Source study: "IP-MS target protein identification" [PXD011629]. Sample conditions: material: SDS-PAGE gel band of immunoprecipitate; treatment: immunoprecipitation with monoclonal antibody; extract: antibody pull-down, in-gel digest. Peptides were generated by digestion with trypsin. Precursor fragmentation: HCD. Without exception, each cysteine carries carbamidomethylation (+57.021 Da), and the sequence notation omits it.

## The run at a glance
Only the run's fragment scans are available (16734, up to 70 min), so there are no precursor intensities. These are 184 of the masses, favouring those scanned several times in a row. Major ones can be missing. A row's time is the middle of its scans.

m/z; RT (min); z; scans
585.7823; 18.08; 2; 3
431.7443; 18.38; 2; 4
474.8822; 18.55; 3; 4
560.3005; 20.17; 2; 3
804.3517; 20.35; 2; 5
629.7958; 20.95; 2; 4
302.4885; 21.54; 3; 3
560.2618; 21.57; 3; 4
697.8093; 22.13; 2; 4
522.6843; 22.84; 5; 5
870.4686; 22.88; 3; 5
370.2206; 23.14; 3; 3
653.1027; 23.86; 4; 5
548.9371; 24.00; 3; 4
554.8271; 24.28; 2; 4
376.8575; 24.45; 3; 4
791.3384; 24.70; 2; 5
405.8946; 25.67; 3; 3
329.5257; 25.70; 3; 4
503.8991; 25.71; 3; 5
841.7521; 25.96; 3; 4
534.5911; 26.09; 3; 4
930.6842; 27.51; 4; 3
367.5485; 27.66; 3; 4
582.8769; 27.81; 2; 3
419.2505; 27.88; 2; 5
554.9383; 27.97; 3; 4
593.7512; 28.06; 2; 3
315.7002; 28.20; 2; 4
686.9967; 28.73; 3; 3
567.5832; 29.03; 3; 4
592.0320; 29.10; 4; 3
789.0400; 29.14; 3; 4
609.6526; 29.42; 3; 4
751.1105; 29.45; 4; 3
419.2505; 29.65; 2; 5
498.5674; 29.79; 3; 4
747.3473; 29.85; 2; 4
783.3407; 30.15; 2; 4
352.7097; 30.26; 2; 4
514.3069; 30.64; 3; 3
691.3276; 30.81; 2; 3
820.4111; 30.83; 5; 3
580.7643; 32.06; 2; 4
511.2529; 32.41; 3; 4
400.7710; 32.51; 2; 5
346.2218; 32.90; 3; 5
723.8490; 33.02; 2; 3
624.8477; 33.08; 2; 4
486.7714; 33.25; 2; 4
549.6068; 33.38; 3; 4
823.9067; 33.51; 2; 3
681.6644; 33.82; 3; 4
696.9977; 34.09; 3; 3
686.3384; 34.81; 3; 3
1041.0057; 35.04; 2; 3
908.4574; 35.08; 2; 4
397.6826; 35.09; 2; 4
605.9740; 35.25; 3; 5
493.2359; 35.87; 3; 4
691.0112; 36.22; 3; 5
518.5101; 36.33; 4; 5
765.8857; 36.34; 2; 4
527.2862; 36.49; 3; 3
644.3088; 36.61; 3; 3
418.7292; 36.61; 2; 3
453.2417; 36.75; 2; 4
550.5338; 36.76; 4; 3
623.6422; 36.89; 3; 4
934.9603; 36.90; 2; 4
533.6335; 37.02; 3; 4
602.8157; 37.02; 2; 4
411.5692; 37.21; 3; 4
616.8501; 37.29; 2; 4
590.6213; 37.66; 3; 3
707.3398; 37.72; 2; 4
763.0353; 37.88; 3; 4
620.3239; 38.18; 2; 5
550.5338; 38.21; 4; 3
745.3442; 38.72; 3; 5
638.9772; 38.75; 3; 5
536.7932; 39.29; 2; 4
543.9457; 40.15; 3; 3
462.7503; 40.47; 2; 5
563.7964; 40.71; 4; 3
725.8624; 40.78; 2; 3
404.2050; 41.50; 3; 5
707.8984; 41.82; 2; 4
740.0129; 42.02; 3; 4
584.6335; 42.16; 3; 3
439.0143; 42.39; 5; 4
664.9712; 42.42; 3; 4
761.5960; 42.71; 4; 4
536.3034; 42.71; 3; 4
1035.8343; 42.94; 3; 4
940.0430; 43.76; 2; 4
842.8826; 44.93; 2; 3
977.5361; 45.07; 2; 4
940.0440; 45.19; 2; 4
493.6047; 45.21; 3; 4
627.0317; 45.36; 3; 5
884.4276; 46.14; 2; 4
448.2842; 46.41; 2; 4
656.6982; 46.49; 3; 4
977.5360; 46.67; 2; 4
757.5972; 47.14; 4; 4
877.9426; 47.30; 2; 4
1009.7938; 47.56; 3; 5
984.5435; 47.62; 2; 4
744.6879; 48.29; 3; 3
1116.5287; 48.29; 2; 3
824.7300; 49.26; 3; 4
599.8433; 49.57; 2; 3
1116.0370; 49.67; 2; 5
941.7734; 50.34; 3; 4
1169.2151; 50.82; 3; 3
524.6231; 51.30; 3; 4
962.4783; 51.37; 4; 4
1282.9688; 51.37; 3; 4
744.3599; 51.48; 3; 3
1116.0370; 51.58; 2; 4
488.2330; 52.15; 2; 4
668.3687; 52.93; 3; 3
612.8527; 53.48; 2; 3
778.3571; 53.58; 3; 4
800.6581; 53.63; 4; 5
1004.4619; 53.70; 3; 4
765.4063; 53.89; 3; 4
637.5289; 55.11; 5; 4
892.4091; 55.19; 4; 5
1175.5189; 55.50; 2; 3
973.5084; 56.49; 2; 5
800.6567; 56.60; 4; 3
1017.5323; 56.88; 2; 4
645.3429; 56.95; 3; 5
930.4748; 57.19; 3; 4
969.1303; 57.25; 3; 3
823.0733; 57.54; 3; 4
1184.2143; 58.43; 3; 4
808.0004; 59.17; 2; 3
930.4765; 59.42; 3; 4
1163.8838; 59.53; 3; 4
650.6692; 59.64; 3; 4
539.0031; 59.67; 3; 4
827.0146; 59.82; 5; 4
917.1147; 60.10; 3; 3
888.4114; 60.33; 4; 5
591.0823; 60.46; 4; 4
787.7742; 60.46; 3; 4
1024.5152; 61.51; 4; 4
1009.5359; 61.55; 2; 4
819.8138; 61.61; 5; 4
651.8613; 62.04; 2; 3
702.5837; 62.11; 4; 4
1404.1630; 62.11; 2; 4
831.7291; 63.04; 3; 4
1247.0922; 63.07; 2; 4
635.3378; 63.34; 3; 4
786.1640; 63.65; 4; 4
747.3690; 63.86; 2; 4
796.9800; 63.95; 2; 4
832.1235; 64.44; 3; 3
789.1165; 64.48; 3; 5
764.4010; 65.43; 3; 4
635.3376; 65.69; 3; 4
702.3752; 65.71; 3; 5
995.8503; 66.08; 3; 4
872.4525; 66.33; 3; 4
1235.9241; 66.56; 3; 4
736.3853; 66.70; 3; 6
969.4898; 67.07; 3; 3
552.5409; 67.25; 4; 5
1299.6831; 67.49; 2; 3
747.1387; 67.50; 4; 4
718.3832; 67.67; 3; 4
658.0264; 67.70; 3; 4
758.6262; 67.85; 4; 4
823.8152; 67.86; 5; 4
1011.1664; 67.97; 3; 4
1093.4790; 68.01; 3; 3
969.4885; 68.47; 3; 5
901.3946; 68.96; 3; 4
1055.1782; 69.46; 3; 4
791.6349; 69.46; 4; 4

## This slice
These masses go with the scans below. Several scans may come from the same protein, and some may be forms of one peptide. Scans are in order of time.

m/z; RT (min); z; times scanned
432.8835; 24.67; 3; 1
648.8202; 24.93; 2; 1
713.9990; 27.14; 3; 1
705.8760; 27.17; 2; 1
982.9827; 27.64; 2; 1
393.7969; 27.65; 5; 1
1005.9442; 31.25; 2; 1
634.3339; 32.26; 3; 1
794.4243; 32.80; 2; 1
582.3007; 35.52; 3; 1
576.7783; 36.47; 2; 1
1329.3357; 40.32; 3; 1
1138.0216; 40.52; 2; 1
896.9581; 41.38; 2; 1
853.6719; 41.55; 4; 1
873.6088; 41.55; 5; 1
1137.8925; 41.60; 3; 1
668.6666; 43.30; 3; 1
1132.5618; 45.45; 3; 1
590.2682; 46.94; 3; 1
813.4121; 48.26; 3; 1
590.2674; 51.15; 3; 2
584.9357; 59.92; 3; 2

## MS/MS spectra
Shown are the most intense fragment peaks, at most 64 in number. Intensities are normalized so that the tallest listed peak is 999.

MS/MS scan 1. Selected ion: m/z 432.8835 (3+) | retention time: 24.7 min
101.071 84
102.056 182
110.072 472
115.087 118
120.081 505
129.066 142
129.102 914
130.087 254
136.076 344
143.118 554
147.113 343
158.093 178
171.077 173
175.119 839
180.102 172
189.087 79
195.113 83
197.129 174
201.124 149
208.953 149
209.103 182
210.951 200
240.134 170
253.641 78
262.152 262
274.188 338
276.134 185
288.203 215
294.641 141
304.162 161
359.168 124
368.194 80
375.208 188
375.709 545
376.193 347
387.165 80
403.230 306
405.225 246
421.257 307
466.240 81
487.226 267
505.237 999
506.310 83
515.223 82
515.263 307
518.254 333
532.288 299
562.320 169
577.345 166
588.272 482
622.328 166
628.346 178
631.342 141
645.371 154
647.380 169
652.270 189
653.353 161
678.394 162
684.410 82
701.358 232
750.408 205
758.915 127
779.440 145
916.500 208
Sequences that fit: {"KQFQLM[+15.9949]ENSR": 0.99}
From: PALM2-AKAP2 fusion protein (PALM2AKAP2, Q9Y2D5, Homo sapiens)
Interpreted peaks: 505.237 (y4), 175.119 (y1), 120.081 (b2-H2O++), 588.272 (y5-CH4SO), 376.193 (y3), 518.254 (b8++), 515.263 (b4-NH3), 532.288 (b4), 487.226 (y4-H2O), 262.152 (y2), 701.358 (y6-CH4SO), 652.270 (y5), 102.056 (imm. E), 158.093 (y1-NH3), 628.346 (b5-NH3), 240.134 (b2-NH3), 645.371 (b5), 359.168 (y3-NH3), 101.071 (imm. Q)

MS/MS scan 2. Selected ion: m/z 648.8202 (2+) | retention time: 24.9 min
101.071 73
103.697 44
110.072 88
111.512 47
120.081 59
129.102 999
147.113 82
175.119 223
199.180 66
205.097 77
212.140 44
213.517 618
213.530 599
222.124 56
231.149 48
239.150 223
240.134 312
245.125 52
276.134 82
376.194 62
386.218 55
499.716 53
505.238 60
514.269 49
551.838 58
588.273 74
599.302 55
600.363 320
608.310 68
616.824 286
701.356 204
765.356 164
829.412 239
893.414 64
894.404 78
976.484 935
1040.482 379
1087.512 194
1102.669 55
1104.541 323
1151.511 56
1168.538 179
The same neutral mass as scan 1, at another charge and at about the same time. The peaks in common include that scan's y1, y3 and y4.
Sequences that fit: {"KQFQLM[+15.9949]ENSR": 0.99}
From: PALM2-AKAP2 fusion protein (PALM2AKAP2, Q9Y2D5, Homo sapiens)
Interpreted peaks: 976.484 (y8-CH4SO), 1040.482 (y8), 1104.541 (y9-CH4SO), 240.134 (b2-NH3), 616.824 (precursor-CH4SO++), 829.412 (y7-CH4SO), 175.119 (y1), 239.150 (b2-H2O), 701.356 (y6-CH4SO), 1168.538 (y9), 765.356 (y6), 588.273 (y5-CH4SO), 101.071 (imm. Q), 893.414 (y7), 376.194 (y3), 505.238 (y4), 120.081 (imm. F), 1151.511 (y9-NH3), 386.218 (b3-H2O), 245.125 (y2-NH3)

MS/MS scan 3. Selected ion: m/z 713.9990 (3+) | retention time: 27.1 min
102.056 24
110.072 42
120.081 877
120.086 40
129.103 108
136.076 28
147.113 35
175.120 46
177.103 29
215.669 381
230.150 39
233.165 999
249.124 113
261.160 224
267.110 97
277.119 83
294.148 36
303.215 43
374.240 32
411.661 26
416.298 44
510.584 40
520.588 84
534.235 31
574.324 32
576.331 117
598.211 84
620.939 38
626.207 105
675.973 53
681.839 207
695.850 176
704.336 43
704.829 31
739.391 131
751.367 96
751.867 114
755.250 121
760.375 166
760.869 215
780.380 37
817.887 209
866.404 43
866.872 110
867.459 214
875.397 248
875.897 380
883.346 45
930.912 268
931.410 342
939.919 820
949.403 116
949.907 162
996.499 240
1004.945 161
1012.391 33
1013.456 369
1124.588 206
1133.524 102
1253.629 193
Sequences that fit: {"LFEDDEHEKEQYCIRK as its M+1 isotope": 0.99}
From: PALM2-AKAP2 fusion protein (PALM2AKAP2, Q9Y2D5, Homo sapiens)
Interpreted peaks: 233.165 (a2), 120.081 (imm. F), 939.919 (y14++), 875.897 (y13++ M+1), 1013.456 (y15++), 931.410 (y14-NH3++), 930.912 (y14-H2O++), 875.397 (y13++), 996.499 (y7), 261.160 (b2), 760.869 (y11++ M+1), 867.459 (y6), 817.887 (y12++), 1124.588 (y8), 1253.629 (y9), 695.850 (y10++), 760.375 (y11++), 1004.945 (y15-NH3++), 739.391 (y5), 576.331 (y4), 751.867 (y11-NH3++), 249.124 (internal FE-CO), 866.872 (y13-NH3++), 129.103 (y1-H2O), 267.110 (internal EH), 751.367 (y11-H2O++), 277.119 (internal FE), 675.973 (y15+++), 416.298 (y3), 303.215 (y2), 866.404 (y13-H2O++), 110.072 (imm. H), 147.113 (y1), 136.076 (imm. Y), 102.056 (imm. E)

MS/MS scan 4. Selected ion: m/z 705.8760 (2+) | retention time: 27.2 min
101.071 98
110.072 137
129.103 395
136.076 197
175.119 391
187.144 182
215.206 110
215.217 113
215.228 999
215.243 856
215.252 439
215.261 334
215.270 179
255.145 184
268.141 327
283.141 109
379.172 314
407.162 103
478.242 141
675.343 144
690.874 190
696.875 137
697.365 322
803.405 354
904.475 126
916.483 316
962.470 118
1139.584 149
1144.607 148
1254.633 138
Sequences that fit: {"[-17.0265]-QRQVLQSTQSPR": 0.99}
From: PALM2-AKAP2 fusion protein (PALM2AKAP2, Q9Y2D5, Homo sapiens)
Interpreted peaks: 175.119 (y1), 803.405 (y7), 268.141 (b2), 697.365 (precursor-NH3++), 916.483 (y8), 379.172 (b3-NH3), 255.145 (y2-NH3), 1139.584 (b10), 675.343 (y6), 478.242 (b4-NH3), 696.875 (precursor-H2O++), 101.071 (imm. Q)

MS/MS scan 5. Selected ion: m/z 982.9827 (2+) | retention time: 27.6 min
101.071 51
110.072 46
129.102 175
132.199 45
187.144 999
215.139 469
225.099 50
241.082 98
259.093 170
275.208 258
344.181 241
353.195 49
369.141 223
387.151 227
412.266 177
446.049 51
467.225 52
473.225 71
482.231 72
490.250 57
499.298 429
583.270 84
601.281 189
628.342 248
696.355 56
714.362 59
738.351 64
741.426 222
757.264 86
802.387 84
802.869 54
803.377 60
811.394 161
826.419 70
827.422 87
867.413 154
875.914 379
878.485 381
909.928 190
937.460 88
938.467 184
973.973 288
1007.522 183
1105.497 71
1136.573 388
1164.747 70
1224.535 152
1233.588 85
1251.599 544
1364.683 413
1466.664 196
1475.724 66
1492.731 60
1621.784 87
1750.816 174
Sequences that fit: {"TIEEQLDEEHLESHKK": 0.99}
From: PALM2-AKAP2 fusion protein (PALM2AKAP2, Q9Y2D5, Homo sapiens)
Interpreted peaks: 187.144 (a2), 1251.599 (y10), 215.139 (b2), 499.298 (y4), 1364.683 (y11), 1136.573 (y9), 878.485 (y7), 875.914 (y14++), 973.973 (precursor-H2O++), 275.208 (y2), 628.342 (y5), 344.181 (b3), 387.151 (internal EEQ), 369.141 (internal EEQ-H2O), 741.426 (y6), 1466.664 (b12), 909.928 (b15++), 601.281 (b5), 1007.522 (y8), 412.266 (y3), 129.102 (y1-H2O), 1750.816 (y14), 259.093 (internal EE), 811.394 (y13++), 867.413 (y14-NH3++), 1224.535 (b10), 241.082 (internal EE-H2O), 1621.784 (y13), 1233.588 (y10-H2O), 802.387 (y13-H2O++), 583.270 (b5-H2O), 473.225 (b4), 1475.724 (y12-NH3), 738.351 (y12-NH3++), 1492.731 (y12), 714.362 (b6), 696.355 (b6-H2O), 467.225 (internal HLES), 101.071 (imm. Q), 225.099 (internal SH), 353.195 (internal SHK), 110.072 (imm. H)

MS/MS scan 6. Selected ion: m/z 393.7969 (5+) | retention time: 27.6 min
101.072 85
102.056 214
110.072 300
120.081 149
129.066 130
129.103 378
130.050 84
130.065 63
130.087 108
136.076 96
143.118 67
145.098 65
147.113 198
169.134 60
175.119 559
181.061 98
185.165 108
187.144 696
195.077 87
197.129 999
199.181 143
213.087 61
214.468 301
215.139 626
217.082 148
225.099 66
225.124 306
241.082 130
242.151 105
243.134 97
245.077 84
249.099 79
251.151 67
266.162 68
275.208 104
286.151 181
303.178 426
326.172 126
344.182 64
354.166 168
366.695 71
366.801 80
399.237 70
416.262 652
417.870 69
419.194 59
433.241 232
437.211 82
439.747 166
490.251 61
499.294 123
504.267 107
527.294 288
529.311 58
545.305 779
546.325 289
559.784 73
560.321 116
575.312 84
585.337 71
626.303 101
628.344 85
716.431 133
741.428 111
The same neutral mass as scan 5, in a different charge state and at about the same time. Shared peaks include that scan's b2, b3, y2, y5 and y6.
Sequences that fit: {"TIEEQLDEEHLESHKK": 0.99}
From: PALM2-AKAP2 fusion protein (PALM2AKAP2, Q9Y2D5, Homo sapiens)
Interpreted peaks: 197.129 (b2-H2O), 187.144 (a2), 215.139 (b2), 129.103 (y1-H2O), 110.072 (imm. H), 102.056 (imm. E), 147.113 (y1), 439.747 (y7++), 326.172 (b3-H2O), 741.428 (y6), 130.087 (y1-NH3), 504.267 (y8++), 275.208 (y2), 626.303 (y10++), 628.344 (y5), 101.072 (imm. Q), 559.784 (y9-H2O++), 417.870 (y10+++), 344.182 (b3)

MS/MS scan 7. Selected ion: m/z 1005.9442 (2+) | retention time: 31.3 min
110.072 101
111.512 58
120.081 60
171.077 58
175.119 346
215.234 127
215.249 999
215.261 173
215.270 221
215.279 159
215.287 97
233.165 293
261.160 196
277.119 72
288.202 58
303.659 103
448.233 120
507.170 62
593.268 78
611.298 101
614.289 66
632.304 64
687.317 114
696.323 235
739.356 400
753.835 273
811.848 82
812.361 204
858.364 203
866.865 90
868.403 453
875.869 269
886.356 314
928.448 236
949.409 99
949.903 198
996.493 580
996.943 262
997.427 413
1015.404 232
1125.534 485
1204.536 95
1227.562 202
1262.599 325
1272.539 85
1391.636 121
Sequences that fit: {"LFEDDEHEKEQYCIR": 0.99}
From: PALM2-AKAP2 fusion protein (PALM2AKAP2, Q9Y2D5, Homo sapiens)
Interpreted peaks: 996.493 (y7), 1125.534 (y8), 868.403 (y6), 997.427 (precursor-NH3++), 739.356 (y5), 175.119 (y1), 1262.599 (y9), 886.356 (b7), 233.165 (a2), 753.835 (y11++), 875.869 (y13++), 996.943 (precursor-H2O++), 696.323 (y10++), 1015.404 (b8), 858.364 (a7), 949.903 (y14++ M+1), 261.160 (b2), 1391.636 (y10), 448.233 (y3), 687.317 (y10-H2O++), 611.298 (y4), 110.072 (imm. H), 949.409 (y14++), 866.865 (y13-H2O++), 1272.539 (b10), 277.119 (internal FE), 507.170 (internal FEDD), 120.081 (imm. F), 288.202 (y2)

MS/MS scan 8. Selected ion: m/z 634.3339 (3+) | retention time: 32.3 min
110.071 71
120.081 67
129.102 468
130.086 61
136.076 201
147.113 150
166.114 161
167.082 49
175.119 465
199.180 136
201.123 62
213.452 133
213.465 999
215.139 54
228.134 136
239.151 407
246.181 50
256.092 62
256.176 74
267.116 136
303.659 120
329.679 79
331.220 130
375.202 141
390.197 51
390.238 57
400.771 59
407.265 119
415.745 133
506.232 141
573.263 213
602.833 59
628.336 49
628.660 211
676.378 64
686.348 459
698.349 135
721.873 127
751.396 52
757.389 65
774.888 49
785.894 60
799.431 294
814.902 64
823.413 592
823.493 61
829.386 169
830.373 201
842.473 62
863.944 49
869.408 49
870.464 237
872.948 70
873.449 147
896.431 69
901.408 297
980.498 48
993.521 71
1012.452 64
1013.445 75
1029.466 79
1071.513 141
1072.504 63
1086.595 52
Sequences that fit: {"VRPSEEMLELEKERR": 0.99}
From: PALM2-AKAP2 fusion protein (PALM2AKAP2, Q9Y2D5, Homo sapiens)
Interpreted peaks: 823.413 (y13++), 175.119 (y1), 239.151 (b2-NH3), 628.660 (precursor-NH3+++), 829.386 (b7), 166.114 (y2++), 1071.513 (b9), 698.349 (b6), 415.745 (y6++), 331.220 (y2), 256.176 (b2), 120.081 (b2-NH3++), 814.902 (y13-NH3++), 785.894 (b13++), 628.336 (precursor-H2O+++), 863.944 (b14++), 774.888 (y12++)

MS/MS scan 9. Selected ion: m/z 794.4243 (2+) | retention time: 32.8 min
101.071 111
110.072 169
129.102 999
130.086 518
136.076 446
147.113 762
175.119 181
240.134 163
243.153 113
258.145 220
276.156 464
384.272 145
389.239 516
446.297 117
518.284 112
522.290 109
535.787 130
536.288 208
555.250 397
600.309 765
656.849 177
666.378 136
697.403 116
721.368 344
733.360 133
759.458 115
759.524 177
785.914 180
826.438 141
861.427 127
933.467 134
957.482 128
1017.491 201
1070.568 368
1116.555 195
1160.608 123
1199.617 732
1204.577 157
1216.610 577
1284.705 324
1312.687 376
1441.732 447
Sequences that fit: {"KVRPSEEMLELEK": 0.99}
From: PALM2-AKAP2 fusion protein (PALM2AKAP2, Q9Y2D5, Homo sapiens)
Interpreted peaks: 129.102 (y1-H2O), 600.309 (b10++), 147.113 (y1), 1199.617 (b10), 130.086 (y1-NH3), 389.239 (y3), 276.156 (y2), 1441.732 (b12), 1312.687 (b11), 1070.568 (b9), 721.368 (b12++), 1284.705 (a11), 258.145 (y2-H2O), 785.914 (precursor-NH3++), 656.849 (b11++), 1204.577 (y10), 384.272 (b3), 826.438 (b7), 535.787 (b9++), 957.482 (b8), 697.403 (b6), 518.284 (y4)

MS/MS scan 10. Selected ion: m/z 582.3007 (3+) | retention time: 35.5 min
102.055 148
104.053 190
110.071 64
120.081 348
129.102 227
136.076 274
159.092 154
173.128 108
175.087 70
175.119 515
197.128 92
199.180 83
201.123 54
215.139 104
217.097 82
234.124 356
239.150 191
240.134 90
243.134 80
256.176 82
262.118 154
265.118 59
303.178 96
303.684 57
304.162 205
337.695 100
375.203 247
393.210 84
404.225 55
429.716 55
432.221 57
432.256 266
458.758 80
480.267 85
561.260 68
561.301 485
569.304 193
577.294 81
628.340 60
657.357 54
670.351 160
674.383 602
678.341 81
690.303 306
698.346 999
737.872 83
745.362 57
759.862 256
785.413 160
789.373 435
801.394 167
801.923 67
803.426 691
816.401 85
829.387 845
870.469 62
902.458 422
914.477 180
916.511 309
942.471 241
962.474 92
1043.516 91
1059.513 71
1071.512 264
Against scan 8, this peptide measures about 156.10 Da lighter. Shared peaks include that scan's b2, b6, b7, b9 and y1. Shifted by that mass, divided by the ion's charge: that scan's y6++ to 337.695 (y5++ here), y13++ to 745.362 (y12++ here).
Sequences that fit: {"VRPSEEMLELEKER": 0.99}
From: PALM2-AKAP2 fusion protein (PALM2AKAP2, Q9Y2D5, Homo sapiens)
Interpreted peaks: 698.346 (b6), 829.387 (b7), 803.426 (y6), 674.383 (y5), 175.119 (y1), 561.301 (y4), 120.081 (b2-NH3++), 916.511 (y7), 432.256 (y3), 1071.512 (b9), 942.471 (b8), 304.162 (y2), 569.304 (b5), 239.150 (b2-NH3), 104.053 (imm. M), 914.477 (a8), 801.394 (a7), 785.413 (y6-H2O), 670.351 (a6), 102.055 (imm. E), 215.139 (internal LE-CO), 337.695 (y5++), 1043.516 (a9), 393.210 (y6-H2O++), 256.176 (b2), 458.758 (y7++), 243.134 (internal LE), 745.362 (y12++), 657.357 (y5-NH3)

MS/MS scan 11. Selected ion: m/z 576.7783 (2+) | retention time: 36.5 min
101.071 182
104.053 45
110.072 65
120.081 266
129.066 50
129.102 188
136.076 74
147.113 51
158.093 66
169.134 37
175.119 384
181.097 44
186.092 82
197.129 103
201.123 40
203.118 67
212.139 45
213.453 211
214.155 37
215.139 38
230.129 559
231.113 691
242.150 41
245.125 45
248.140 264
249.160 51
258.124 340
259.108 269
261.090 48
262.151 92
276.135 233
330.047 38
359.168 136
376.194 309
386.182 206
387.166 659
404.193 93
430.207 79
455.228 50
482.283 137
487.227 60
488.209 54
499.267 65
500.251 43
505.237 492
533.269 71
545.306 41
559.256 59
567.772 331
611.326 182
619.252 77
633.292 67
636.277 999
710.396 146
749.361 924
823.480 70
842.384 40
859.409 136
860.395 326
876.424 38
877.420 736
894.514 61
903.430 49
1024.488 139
Relative to scan 2, this peptide measures about 144.08 Da lighter. Shared peaks include that scan's y1, y3 and y4.
Sequences that fit: {"QFQLMENSR": 0.99}
From: PALM2-AKAP2 fusion protein (PALM2AKAP2, Q9Y2D5, Homo sapiens)
Interpreted peaks: 636.277 (y5), 749.361 (y6), 877.420 (y7), 387.166 (b3-NH3), 505.237 (y4), 175.119 (y1), 258.124 (b2-H2O), 567.772 (precursor-H2O++), 860.395 (y7-NH3), 376.194 (y3), 259.108 (b2-NH3), 120.081 (imm. F), 248.140 (a2), 276.135 (b2), 386.182 (b3-H2O), 101.071 (a1), 1024.488 (y8), 859.409 (y7-H2O), 359.168 (y3-NH3), 404.193 (b3), 262.151 (y2), 430.207 (y7-H2O++), 619.252 (y5-NH3), 158.093 (y1-NH3), 499.267 (b4-H2O), 487.227 (y4-H2O), 488.209 (y4-NH3), 261.090 (internal ME), 104.053 (imm. M), 245.125 (y2-NH3), 500.251 (b4-NH3), 242.150 (internal QL), 214.155 (internal QL-CO)

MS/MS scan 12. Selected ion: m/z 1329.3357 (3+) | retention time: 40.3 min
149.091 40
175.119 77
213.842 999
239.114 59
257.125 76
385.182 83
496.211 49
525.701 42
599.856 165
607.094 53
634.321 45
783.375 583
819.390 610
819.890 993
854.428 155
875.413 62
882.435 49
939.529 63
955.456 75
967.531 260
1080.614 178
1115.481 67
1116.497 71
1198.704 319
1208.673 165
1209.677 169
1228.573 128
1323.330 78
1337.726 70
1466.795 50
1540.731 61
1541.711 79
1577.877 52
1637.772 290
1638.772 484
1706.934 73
Sequences that fit: {"RAQQEQLLLQKQLQ[+0.9840]QQQQQPPSQLCTAPASSHER as its M+2 isotope": 0.15, "RAQQEQLLLQKQ[+0.9840]LQQQQQQPPSQLCTAPASSHER as its M+2 isotope": 0.15, "RAQQEQLLLQKQLQQQQQQ[+0.9840]PPSQLCTAPASSHER as its M+2 isotope": 0.10, "RAQQEQLLLQKQLQQQQQQPPSQLCTAPASSHER as its M+3 isotope": 0.10}
A deamidated peptide is hard to tell from a heavier isotope of the unmodified one.
From: PALM2-AKAP2 fusion protein (PALM2AKAP2, Q9Y2D5, Homo sapiens), if the peptide is right
Interpreted peaks, assuming the first: 819.890 (y15++ M+1), 819.390 (y15++), 783.375 (y7), 1638.772 (y15 M+1), 1637.772 (y15), 967.531 (b8), 1080.614 (b9), 1209.677 (b10 M+1), 1208.673 (b10), 1228.573 (y11), 385.182 (internal QQQ), 175.119 (y1), 955.456 (y9), 1706.934 (b14), 1115.481 (y10), 1540.731 (y14)

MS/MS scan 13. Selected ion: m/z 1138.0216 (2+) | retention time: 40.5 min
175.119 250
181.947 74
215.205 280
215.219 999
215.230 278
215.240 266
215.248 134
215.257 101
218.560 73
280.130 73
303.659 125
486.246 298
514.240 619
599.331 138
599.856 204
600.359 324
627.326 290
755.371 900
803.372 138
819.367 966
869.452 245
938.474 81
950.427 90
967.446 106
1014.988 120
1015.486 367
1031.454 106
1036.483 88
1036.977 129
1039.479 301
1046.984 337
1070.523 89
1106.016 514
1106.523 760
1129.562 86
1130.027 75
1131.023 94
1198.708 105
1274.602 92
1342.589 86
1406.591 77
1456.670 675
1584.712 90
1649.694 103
Sequences that fit: {"[-17.0265]-QAPPHIELSNSSPDPM[+15.9949]AEAER": 0.90}
From: PALM2-AKAP2 fusion protein (PALM2AKAP2, Q9Y2D5, Homo sapiens)
Interpreted peaks: 819.367 (y7), 755.371 (y7-CH4SO), 1106.523 (precursor-CH4SO++ M+1), 1456.670 (b14), 514.240 (b5), 1106.016 (precursor-CH4SO++), 1046.984 (y19++), 486.246 (a5), 627.326 (b6), 175.119 (y1), 869.452 (b8), 599.331 (a6), 1014.988 (y19-CH4SO++), 1031.454 (y9), 967.446 (y9-CH4SO), 1584.712 (y15-CH4SO), 1070.523 (b10), 1342.589 (y13-CH4SO), 938.474 (b9-H2O), 1406.591 (y13), 280.130 (b3)

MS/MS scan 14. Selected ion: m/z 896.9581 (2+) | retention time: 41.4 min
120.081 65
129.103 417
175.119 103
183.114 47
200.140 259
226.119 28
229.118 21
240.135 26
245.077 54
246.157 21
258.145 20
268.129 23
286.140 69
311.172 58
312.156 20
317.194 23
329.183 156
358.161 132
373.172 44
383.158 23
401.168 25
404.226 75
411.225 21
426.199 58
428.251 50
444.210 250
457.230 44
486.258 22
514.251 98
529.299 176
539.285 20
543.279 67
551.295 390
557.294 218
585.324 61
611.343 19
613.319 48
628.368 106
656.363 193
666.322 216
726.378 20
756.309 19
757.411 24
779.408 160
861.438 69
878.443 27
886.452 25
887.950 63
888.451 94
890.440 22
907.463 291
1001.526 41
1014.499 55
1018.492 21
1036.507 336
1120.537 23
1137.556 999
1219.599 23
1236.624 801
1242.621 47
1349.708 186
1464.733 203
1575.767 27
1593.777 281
Sequences that fit: {"AKEDIVTEQIDFSAAR": 0.99}
From: PALM2-AKAP2 fusion protein (PALM2AKAP2, Q9Y2D5, Homo sapiens)
Interpreted peaks: 1137.556 (y10), 1236.624 (y11), 551.295 (y5), 1036.507 (y9), 907.463 (y8), 1593.777 (y14), 200.140 (b2), 444.210 (b4), 557.294 (b5), 666.322 (y6), 1464.733 (y13), 656.363 (b6), 1349.708 (y12), 529.299 (a5), 779.408 (y7), 329.183 (b3), 358.161 (internal EDI), 628.368 (a6), 175.119 (y1), 888.451 (precursor-NH3++), 404.226 (y4), 861.438 (y15++), 120.081 (imm. F), 887.950 (precursor-H2O++), 311.172 (b3-H2O), 426.199 (b4-H2O), 245.077 (internal ED), 183.114 (b2-NH3), 1242.621 (b11), 457.230 (internal EDIV), 373.172 (internal KED), 1575.767 (y14-H2O), 240.135 (internal KE-H2O), 886.452 (b8), 757.411 (b7), 317.194 (y3), 1120.537 (y10-NH3), 1219.599 (y11-NH3), 890.440 (y8-NH3), 486.258 (internal KEDI), 229.118 (internal DI), 246.157 (y2), 1018.492 (y9-H2O), 312.156 (b3-NH3), 258.145 (internal KE), 539.285 (b5-H2O)

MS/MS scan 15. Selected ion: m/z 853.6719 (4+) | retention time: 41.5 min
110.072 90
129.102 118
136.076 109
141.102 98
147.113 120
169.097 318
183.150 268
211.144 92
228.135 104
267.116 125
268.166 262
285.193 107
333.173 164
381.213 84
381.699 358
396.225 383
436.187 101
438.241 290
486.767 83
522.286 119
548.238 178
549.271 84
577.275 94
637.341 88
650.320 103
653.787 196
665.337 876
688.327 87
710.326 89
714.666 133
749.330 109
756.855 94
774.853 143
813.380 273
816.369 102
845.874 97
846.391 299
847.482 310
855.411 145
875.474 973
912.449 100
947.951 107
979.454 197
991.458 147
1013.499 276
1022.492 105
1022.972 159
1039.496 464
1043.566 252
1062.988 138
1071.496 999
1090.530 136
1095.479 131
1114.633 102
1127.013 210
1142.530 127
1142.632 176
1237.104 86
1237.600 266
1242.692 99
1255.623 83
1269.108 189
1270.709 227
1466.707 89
Sequences that fit: {"ERGPPQPLPAVQPSGPINM[+15.9949]EETRPEGSYFSK": 0.90}
From: PALM2-AKAP2 fusion protein (PALM2AKAP2, Q9Y2D5, Homo sapiens)
Interpreted peaks: 1071.496 (y19++), 875.474 (b8), 665.337 (b6), 1039.496 (y19-CH4SO++), 396.225 (internal PAVQ), 381.699 (b7++), 169.097 (internal PA), 847.482 (a8), 438.241 (b8++), 183.150 (internal PL-CO), 268.166 (internal PAV), 1043.566 (b10), 1127.013 (y20-NH3++), 979.454 (y17++), 1269.108 (y23++), 1142.632 (b11), 333.173 (b6++), 1022.972 (y18++), 1062.988 (y19-NH3++), 714.666 (y19+++), 147.113 (y1), 522.286 (b10++), 129.102 (y1-H2O), 136.076 (imm. Y), 228.135 (internal VQ), 1114.633 (a11), 141.102 (internal PA-CO), 845.874 (y14++), 211.144 (internal PL), 637.341 (a6), 688.327 (y6), 1237.104 (y23-CH4SO++), 381.213 (y3), 486.767 (b9++)

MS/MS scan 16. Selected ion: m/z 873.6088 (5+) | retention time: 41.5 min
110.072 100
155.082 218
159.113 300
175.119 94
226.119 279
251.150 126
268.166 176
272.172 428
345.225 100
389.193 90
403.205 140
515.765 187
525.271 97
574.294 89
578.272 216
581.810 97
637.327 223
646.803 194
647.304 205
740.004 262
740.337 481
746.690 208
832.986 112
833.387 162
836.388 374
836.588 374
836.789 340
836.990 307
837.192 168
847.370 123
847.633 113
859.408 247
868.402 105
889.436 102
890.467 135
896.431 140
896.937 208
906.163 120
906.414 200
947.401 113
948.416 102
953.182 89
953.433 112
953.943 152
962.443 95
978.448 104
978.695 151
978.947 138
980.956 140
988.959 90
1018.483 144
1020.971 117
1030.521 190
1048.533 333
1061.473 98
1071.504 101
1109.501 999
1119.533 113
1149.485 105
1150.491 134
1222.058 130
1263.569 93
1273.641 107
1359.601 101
Sequences that fit: {"SVPGITSTPHPM[+15.9949]DHPSAFYSPPHN[+0.9840]GLLTDHHESLDNDVAR as its M+1 isotope": 0.90}
From: PALM2-AKAP2 fusion protein (PALM2AKAP2, Q9Y2D5, Homo sapiens)
Interpreted peaks: 159.113 (a2), 859.408 (y15-NH3++), 578.272 (y10++), 746.690 (y20+++), 896.937 (y16++ M+1), 647.304 (y11++ M+1), 646.803 (y11++), 953.943 (y17++), 1018.483 (y9), 896.431 (y16++), 1119.533 (y20++), 889.436 (y8), 345.225 (y3), 110.072 (imm. H), 175.119 (y1), 574.294 (y5)

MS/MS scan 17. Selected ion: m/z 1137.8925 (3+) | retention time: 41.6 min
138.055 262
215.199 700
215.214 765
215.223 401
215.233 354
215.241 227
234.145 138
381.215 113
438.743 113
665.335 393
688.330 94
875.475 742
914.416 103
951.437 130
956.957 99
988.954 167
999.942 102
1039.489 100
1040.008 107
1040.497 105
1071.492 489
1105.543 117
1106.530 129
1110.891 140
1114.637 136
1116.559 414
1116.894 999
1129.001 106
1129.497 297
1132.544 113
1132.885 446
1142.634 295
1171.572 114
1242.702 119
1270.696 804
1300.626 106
The same neutral mass as scan 15, at another charge and at about the same time. Shared peaks include that scan's b6, b8, b11, y3, y6 and y19++.
Sequences that fit: {"ERGPPQPLPAVQPSGPINM[+15.9949]EETRPEGSYFSK": 0.90}
From: PALM2-AKAP2 fusion protein (PALM2AKAP2, Q9Y2D5, Homo sapiens)
Interpreted peaks: 1116.894 (precursor-CH4SO+++ M+1), 1270.696 (b12), 875.475 (b8), 1071.492 (y19++), 1116.559 (precursor-CH4SO+++), 665.335 (b6), 1142.634 (b11), 234.145 (y2), 1114.637 (a11), 1242.702 (a12), 1171.572 (y10), 381.215 (y3), 1300.626 (y11), 914.416 (y8), 688.330 (y6)

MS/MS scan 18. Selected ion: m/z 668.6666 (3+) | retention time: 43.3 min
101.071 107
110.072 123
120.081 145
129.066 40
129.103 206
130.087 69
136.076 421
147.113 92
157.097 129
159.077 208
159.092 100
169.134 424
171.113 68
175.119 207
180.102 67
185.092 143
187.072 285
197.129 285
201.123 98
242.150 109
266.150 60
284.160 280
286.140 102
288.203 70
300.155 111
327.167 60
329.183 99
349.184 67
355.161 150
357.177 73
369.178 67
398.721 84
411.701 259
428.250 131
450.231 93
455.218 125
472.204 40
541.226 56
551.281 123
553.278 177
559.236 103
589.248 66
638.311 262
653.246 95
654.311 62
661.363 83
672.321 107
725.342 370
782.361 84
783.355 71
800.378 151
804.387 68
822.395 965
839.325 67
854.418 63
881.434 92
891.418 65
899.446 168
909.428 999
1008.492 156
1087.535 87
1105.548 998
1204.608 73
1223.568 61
Sequences that fit: {"DALGDSLQVPVSPSSTTSSR": 0.99}
From: PALM2-AKAP2 fusion protein (PALM2AKAP2, Q9Y2D5, Homo sapiens)
Interpreted peaks: 909.428 (y9), 1105.548 (y11), 822.395 (y8), 169.134 (internal VP-CO), 725.342 (y7), 197.129 (internal VP), 187.072 (b2), 284.160 (internal PVS), 638.311 (y6), 411.701 (y8++), 159.077 (a2), 175.119 (y1), 553.278 (y11++), 899.446 (b9), 1008.492 (y10), 800.378 (b8), 185.092 (internal SP), 428.250 (internal SLQV), 157.097 (internal SP-CO), 455.218 (y9++), 551.281 (y5), 300.155 (b3), 242.150 (internal LQ), 672.321 (b7), 101.071 (imm. Q), 559.236 (b6), 286.140 (internal LGD), 329.183 (a4), 201.123 (internal SL), 450.231 (y4), 881.434 (b9-H2O), 1087.535 (y11-H2O), 782.361 (b8-H2O), 1204.608 (y12), 357.177 (b4), 783.355 (b8-NH3), 804.387 (y8-H2O), 171.113 (internal LG), 349.184 (y3), 891.418 (y9-H2O), 654.311 (b7-H2O), 266.150 (internal PVS-H2O), 541.226 (b6-H2O), 472.204 (b5)

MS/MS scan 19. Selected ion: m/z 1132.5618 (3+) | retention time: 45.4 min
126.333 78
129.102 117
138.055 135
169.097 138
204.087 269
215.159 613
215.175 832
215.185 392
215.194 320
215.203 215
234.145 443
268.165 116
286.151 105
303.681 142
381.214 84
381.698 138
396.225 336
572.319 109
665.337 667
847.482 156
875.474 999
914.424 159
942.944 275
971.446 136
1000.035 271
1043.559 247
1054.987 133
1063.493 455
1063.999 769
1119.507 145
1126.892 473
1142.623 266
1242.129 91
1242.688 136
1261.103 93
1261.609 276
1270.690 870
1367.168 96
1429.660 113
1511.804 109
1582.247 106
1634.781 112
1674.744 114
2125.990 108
Against scan 17, the neutral mass is about 15.99 Da lighter. Shared peaks include that scan's b6, b8, b11, b12, y2, y3 and y8. Shifted by that mass, divided by the ion's charge: scan 17's y19++ to 1063.493.
Sequences that fit: {"ERGPPQPLPAVQPSGPINMEETRPEGSYFSK": 0.90}
From: PALM2-AKAP2 fusion protein (PALM2AKAP2, Q9Y2D5, Homo sapiens)
Interpreted peaks: 875.474 (b8), 1270.690 (b12), 1063.999 (y19++ M+1), 665.337 (b6), 1126.892 (precursor-NH3+++), 1063.493 (y19++), 234.145 (y2), 396.225 (internal PAVQ), 942.944 (y16++), 1142.623 (b11), 1043.559 (b10), 914.424 (y8), 847.482 (a8), 169.097 (internal PA), 381.698 (b7++), 1242.688 (a12), 971.446 (y17++), 1054.987 (y19-NH3++), 129.102 (y1-H2O), 268.165 (internal PAV), 1674.744 (y14), 1429.660 (y12), 1511.804 (b15), 2125.990 (y19), 286.151 (b2), 1261.103 (y23++), 381.214 (y3)

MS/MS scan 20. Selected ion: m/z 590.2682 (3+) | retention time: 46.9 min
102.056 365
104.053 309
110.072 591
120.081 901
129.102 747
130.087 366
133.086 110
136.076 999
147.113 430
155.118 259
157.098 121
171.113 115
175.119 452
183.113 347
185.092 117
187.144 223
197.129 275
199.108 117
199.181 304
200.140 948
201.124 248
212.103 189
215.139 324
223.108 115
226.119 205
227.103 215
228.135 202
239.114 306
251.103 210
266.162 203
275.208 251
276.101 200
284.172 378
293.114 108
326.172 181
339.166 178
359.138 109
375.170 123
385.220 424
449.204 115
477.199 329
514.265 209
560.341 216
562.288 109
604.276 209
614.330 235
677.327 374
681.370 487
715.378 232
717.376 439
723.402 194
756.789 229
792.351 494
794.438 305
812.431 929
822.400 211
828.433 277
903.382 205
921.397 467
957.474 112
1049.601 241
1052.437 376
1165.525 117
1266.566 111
Sequences that fit: {"NLM[+15.9949]QTLMEDYETHK": 0.99}
From: PALM2-AKAP2 fusion protein (PALM2AKAP2, Q9Y2D5, Homo sapiens)
Interpreted peaks: 136.076 (imm. Y), 200.140 (a2), 129.102 (y1-H2O), 110.072 (imm. H), 792.351 (y6), 921.397 (y7), 147.113 (y1), 385.220 (y3), 284.172 (y2), 1052.437 (y8), 677.327 (y5), 130.087 (y1-NH3), 102.056 (imm. E), 104.053 (imm. M), 604.276 (b5), 514.265 (y4), 903.382 (y7-H2O), 266.162 (y2-H2O), 228.135 (b2), 339.166 (y5++), 375.170 (b3), 1165.525 (y9), 1266.566 (y10)
Looks chimeric with: DIRPGAAFEPTYIYR, 3+, precursor 590.31. Ions: 175.119 (y1), 614.330 (y4), 681.370 (b7), 715.378 (y5), 812.431 (y6), 828.433 (b8), 957.474 (b9)

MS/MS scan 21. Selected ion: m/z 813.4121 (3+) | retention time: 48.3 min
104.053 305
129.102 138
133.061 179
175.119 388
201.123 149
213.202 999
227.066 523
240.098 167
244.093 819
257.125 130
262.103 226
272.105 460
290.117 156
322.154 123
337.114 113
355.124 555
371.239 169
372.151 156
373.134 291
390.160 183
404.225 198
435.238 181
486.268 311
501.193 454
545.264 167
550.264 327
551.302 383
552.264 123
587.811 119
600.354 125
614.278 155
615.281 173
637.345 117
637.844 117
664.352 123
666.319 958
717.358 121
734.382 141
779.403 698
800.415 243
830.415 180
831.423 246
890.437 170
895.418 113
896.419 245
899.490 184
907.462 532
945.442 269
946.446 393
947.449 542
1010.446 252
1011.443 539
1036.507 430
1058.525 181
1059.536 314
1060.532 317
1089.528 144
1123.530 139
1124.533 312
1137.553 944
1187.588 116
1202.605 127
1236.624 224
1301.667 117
Against scan 14, this peptide measures about 645.31 Da heavier. Recurring here: scan 14's y1, y4, y6, y7, y8, y9, y10 and y11. Shifted by that mass: scan 14's b4 to 1089.528 (b10 here), b5 to 1202.605 (b11 here), b6 to 1301.667 (b12 here).
Sequences that fit: {"ASMIDKAKEDIVTEQIDFSAAR": 0.99}
From: PALM2-AKAP2 fusion protein (PALM2AKAP2, Q9Y2D5, Homo sapiens)
Interpreted peaks: 666.319 (y6), 1137.553 (y10), 779.403 (y7), 907.462 (y8), 272.105 (b3-H2O), 1036.507 (y9), 175.119 (y1), 104.053 (imm. M), 1236.624 (y11), 404.225 (y4), 830.415 (b15++), 890.437 (y8-NH3), 545.264 (b10++), 290.117 (b3), 1089.528 (b10), 1202.605 (b11), 717.358 (b7), 1301.667 (b12)

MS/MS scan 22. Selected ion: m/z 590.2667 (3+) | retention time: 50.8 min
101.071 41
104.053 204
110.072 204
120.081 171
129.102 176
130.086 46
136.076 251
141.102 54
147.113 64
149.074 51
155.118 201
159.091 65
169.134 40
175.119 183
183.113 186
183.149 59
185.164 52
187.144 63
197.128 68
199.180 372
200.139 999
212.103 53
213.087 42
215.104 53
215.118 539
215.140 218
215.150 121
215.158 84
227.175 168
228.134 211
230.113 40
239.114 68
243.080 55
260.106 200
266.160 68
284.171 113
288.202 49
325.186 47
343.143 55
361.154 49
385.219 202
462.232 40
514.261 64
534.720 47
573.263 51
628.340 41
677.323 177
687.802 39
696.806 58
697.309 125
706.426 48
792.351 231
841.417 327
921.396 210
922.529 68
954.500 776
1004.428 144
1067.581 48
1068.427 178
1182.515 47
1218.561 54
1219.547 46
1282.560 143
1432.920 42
The same precursor as scan 20, but 4 min later. A modification may sit on another residue here, which would move the fragments between the two sites. The peaks in common include scan 20's b2, y1, y2, y3, y4, y5, y6 and y7.
Sequences that fit: {"NLMQTLM[+15.9949]EDYETHK": 0.99}
From: PALM2-AKAP2 fusion protein (PALM2AKAP2, Q9Y2D5, Homo sapiens)
Interpreted peaks: 200.139 (a2), 136.076 (imm. Y), 792.351 (y6), 228.134 (b2), 921.396 (y7), 104.053 (imm. M), 110.072 (imm. H), 385.219 (y3), 1068.427 (y8), 677.323 (y5), 129.102 (y1-H2O), 1004.428 (y8-CH4SO), 1282.560 (y10), 284.171 (y2), 266.160 (y2-H2O), 514.261 (y4), 147.113 (y1), 696.806 (y11-H2O++), 343.143 (internal MQT-H2O), 1218.561 (y10-CH4SO), 361.154 (internal MQT), 534.720 (y8++), 130.086 (y1-NH3), 101.071 (imm. Q)

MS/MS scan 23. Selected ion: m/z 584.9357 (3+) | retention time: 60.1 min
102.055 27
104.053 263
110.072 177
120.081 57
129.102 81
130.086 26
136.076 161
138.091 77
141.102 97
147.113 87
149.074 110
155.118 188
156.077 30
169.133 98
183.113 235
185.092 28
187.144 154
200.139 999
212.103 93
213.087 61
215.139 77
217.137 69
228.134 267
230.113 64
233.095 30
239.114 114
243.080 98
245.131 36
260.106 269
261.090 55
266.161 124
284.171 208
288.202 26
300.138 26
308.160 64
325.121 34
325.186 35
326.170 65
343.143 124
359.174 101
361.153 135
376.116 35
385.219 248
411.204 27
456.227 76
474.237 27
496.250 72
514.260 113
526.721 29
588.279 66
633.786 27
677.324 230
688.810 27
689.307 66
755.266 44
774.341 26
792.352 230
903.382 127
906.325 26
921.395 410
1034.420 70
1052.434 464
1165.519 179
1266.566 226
Against scan 22, this peptide measures about 15.99 Da lighter. Shared peaks include scan 22's b2, y1, y2, y3, y4, y5, y6 and y7. Moved by the same mass, divided by the ion's charge: scan 22's y8 to 1052.434, y8++ to 526.721, y10 to 1266.566.
Sequences that fit: {"NLMQTLMEDYETHK": 0.99}
From: PALM2-AKAP2 fusion protein (PALM2AKAP2, Q9Y2D5, Homo sapiens)
Interpreted peaks: 200.139 (a2), 1052.434 (y8), 921.395 (y7), 260.106 (internal MQ), 228.134 (b2), 104.053 (imm. M), 385.219 (y3), 677.324 (y5), 792.352 (y6), 1266.566 (y10), 284.171 (y2), 1165.519 (y9), 110.072 (imm. H), 136.076 (imm. Y), 187.144 (internal TL-CO), 361.153 (internal MQT), 903.382 (y7-H2O), 266.161 (y2-H2O), 343.143 (internal MQT-H2O), 239.114 (internal TH), 514.260 (y4), 359.174 (b3), 243.080 (internal ME-H2O), 212.103 (internal QT-H2O), 147.113 (y1), 129.102 (y1-H2O), 215.139 (internal TL), 496.250 (y4-H2O), 1034.420 (y8-H2O), 217.137 (internal LM-CO), 689.307 (y11-NH3++), 588.279 (b5), 230.113 (internal QT), 261.090 (internal ME), 245.131 (internal LM), 376.116 (internal MED), 233.095 (internal ME-CO), 526.721 (y8++), 688.810 (y11-H2O++), 102.055 (imm. E), 474.237 (internal LMQT), 633.786 (y10++), 130.086 (y1-NH3), 774.341 (y6-H2O)

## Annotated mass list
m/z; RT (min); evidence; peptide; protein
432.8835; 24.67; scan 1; KQFQLM[+15.9949]ENSR; PALM2AKAP2
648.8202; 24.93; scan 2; KQFQLM[+15.9949]ENSR; PALM2AKAP2
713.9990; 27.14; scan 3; LFEDDEHEKEQYCIRK as its M+1 isotope; PALM2AKAP2
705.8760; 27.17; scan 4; [-17.0265]-QRQVLQSTQSPR; PALM2AKAP2
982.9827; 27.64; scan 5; TIEEQLDEEHLESHKK; PALM2AKAP2
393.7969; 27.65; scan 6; TIEEQLDEEHLESHKK; PALM2AKAP2
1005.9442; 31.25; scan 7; LFEDDEHEKEQYCIR; PALM2AKAP2
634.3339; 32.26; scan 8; VRPSEEMLELEKERR; PALM2AKAP2
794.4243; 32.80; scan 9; KVRPSEEMLELEK; PALM2AKAP2
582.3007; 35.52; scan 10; VRPSEEMLELEKER; PALM2AKAP2
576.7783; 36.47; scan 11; QFQLMENSR; PALM2AKAP2
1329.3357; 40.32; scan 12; RAQQEQLLLQKQLQ[+0.9840]QQQQQPPSQLCTAPASSHER as its M+2 isotope (only a guess); PALM2AKAP2, if the peptide is right
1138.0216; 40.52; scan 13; [-17.0265]-QAPPHIELSNSSPDPM[+15.9949]AEAER; PALM2AKAP2
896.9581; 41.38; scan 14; AKEDIVTEQIDFSAAR; PALM2AKAP2
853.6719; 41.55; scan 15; ERGPPQPLPAVQPSGPINM[+15.9949]EETRPEGSYFSK; PALM2AKAP2
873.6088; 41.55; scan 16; SVPGITSTPHPM[+15.9949]DHPSAFYSPPHN[+0.9840]GLLTDHHESLDNDVAR as its M+1 isotope; PALM2AKAP2
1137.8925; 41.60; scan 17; ERGPPQPLPAVQPSGPINM[+15.9949]EETRPEGSYFSK; PALM2AKAP2
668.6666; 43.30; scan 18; DALGDSLQVPVSPSSTTSSR; PALM2AKAP2
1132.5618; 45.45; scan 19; ERGPPQPLPAVQPSGPINMEETRPEGSYFSK; PALM2AKAP2
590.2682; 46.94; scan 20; NLM[+15.9949]QTLMEDYETHK; PALM2AKAP2
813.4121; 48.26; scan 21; ASMIDKAKEDIVTEQIDFSAAR; PALM2AKAP2
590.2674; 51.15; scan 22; NLMQTLM[+15.9949]EDYETHK; PALM2AKAP2
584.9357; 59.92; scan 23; NLMQTLMEDYETHK; PALM2AKAP2

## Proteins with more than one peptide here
- Scans 1, 2, 3, 4, 5, 6, 7, 8, 9, 10, 11, 13, 14, 15, 16, 17, 18, 19, 20, 21, 22 and 23: 16 peptides of PALM2-AKAP2 fusion protein (PALM2AKAP2, Q9Y2D5, Homo sapiens). These scans cover residues 243-282, 341-361, 372-391, 424-454, 480-495, 537-568, 884-914, 970-981 and 1034-1047 of its 1103 residues. Scan 12 may belong here too.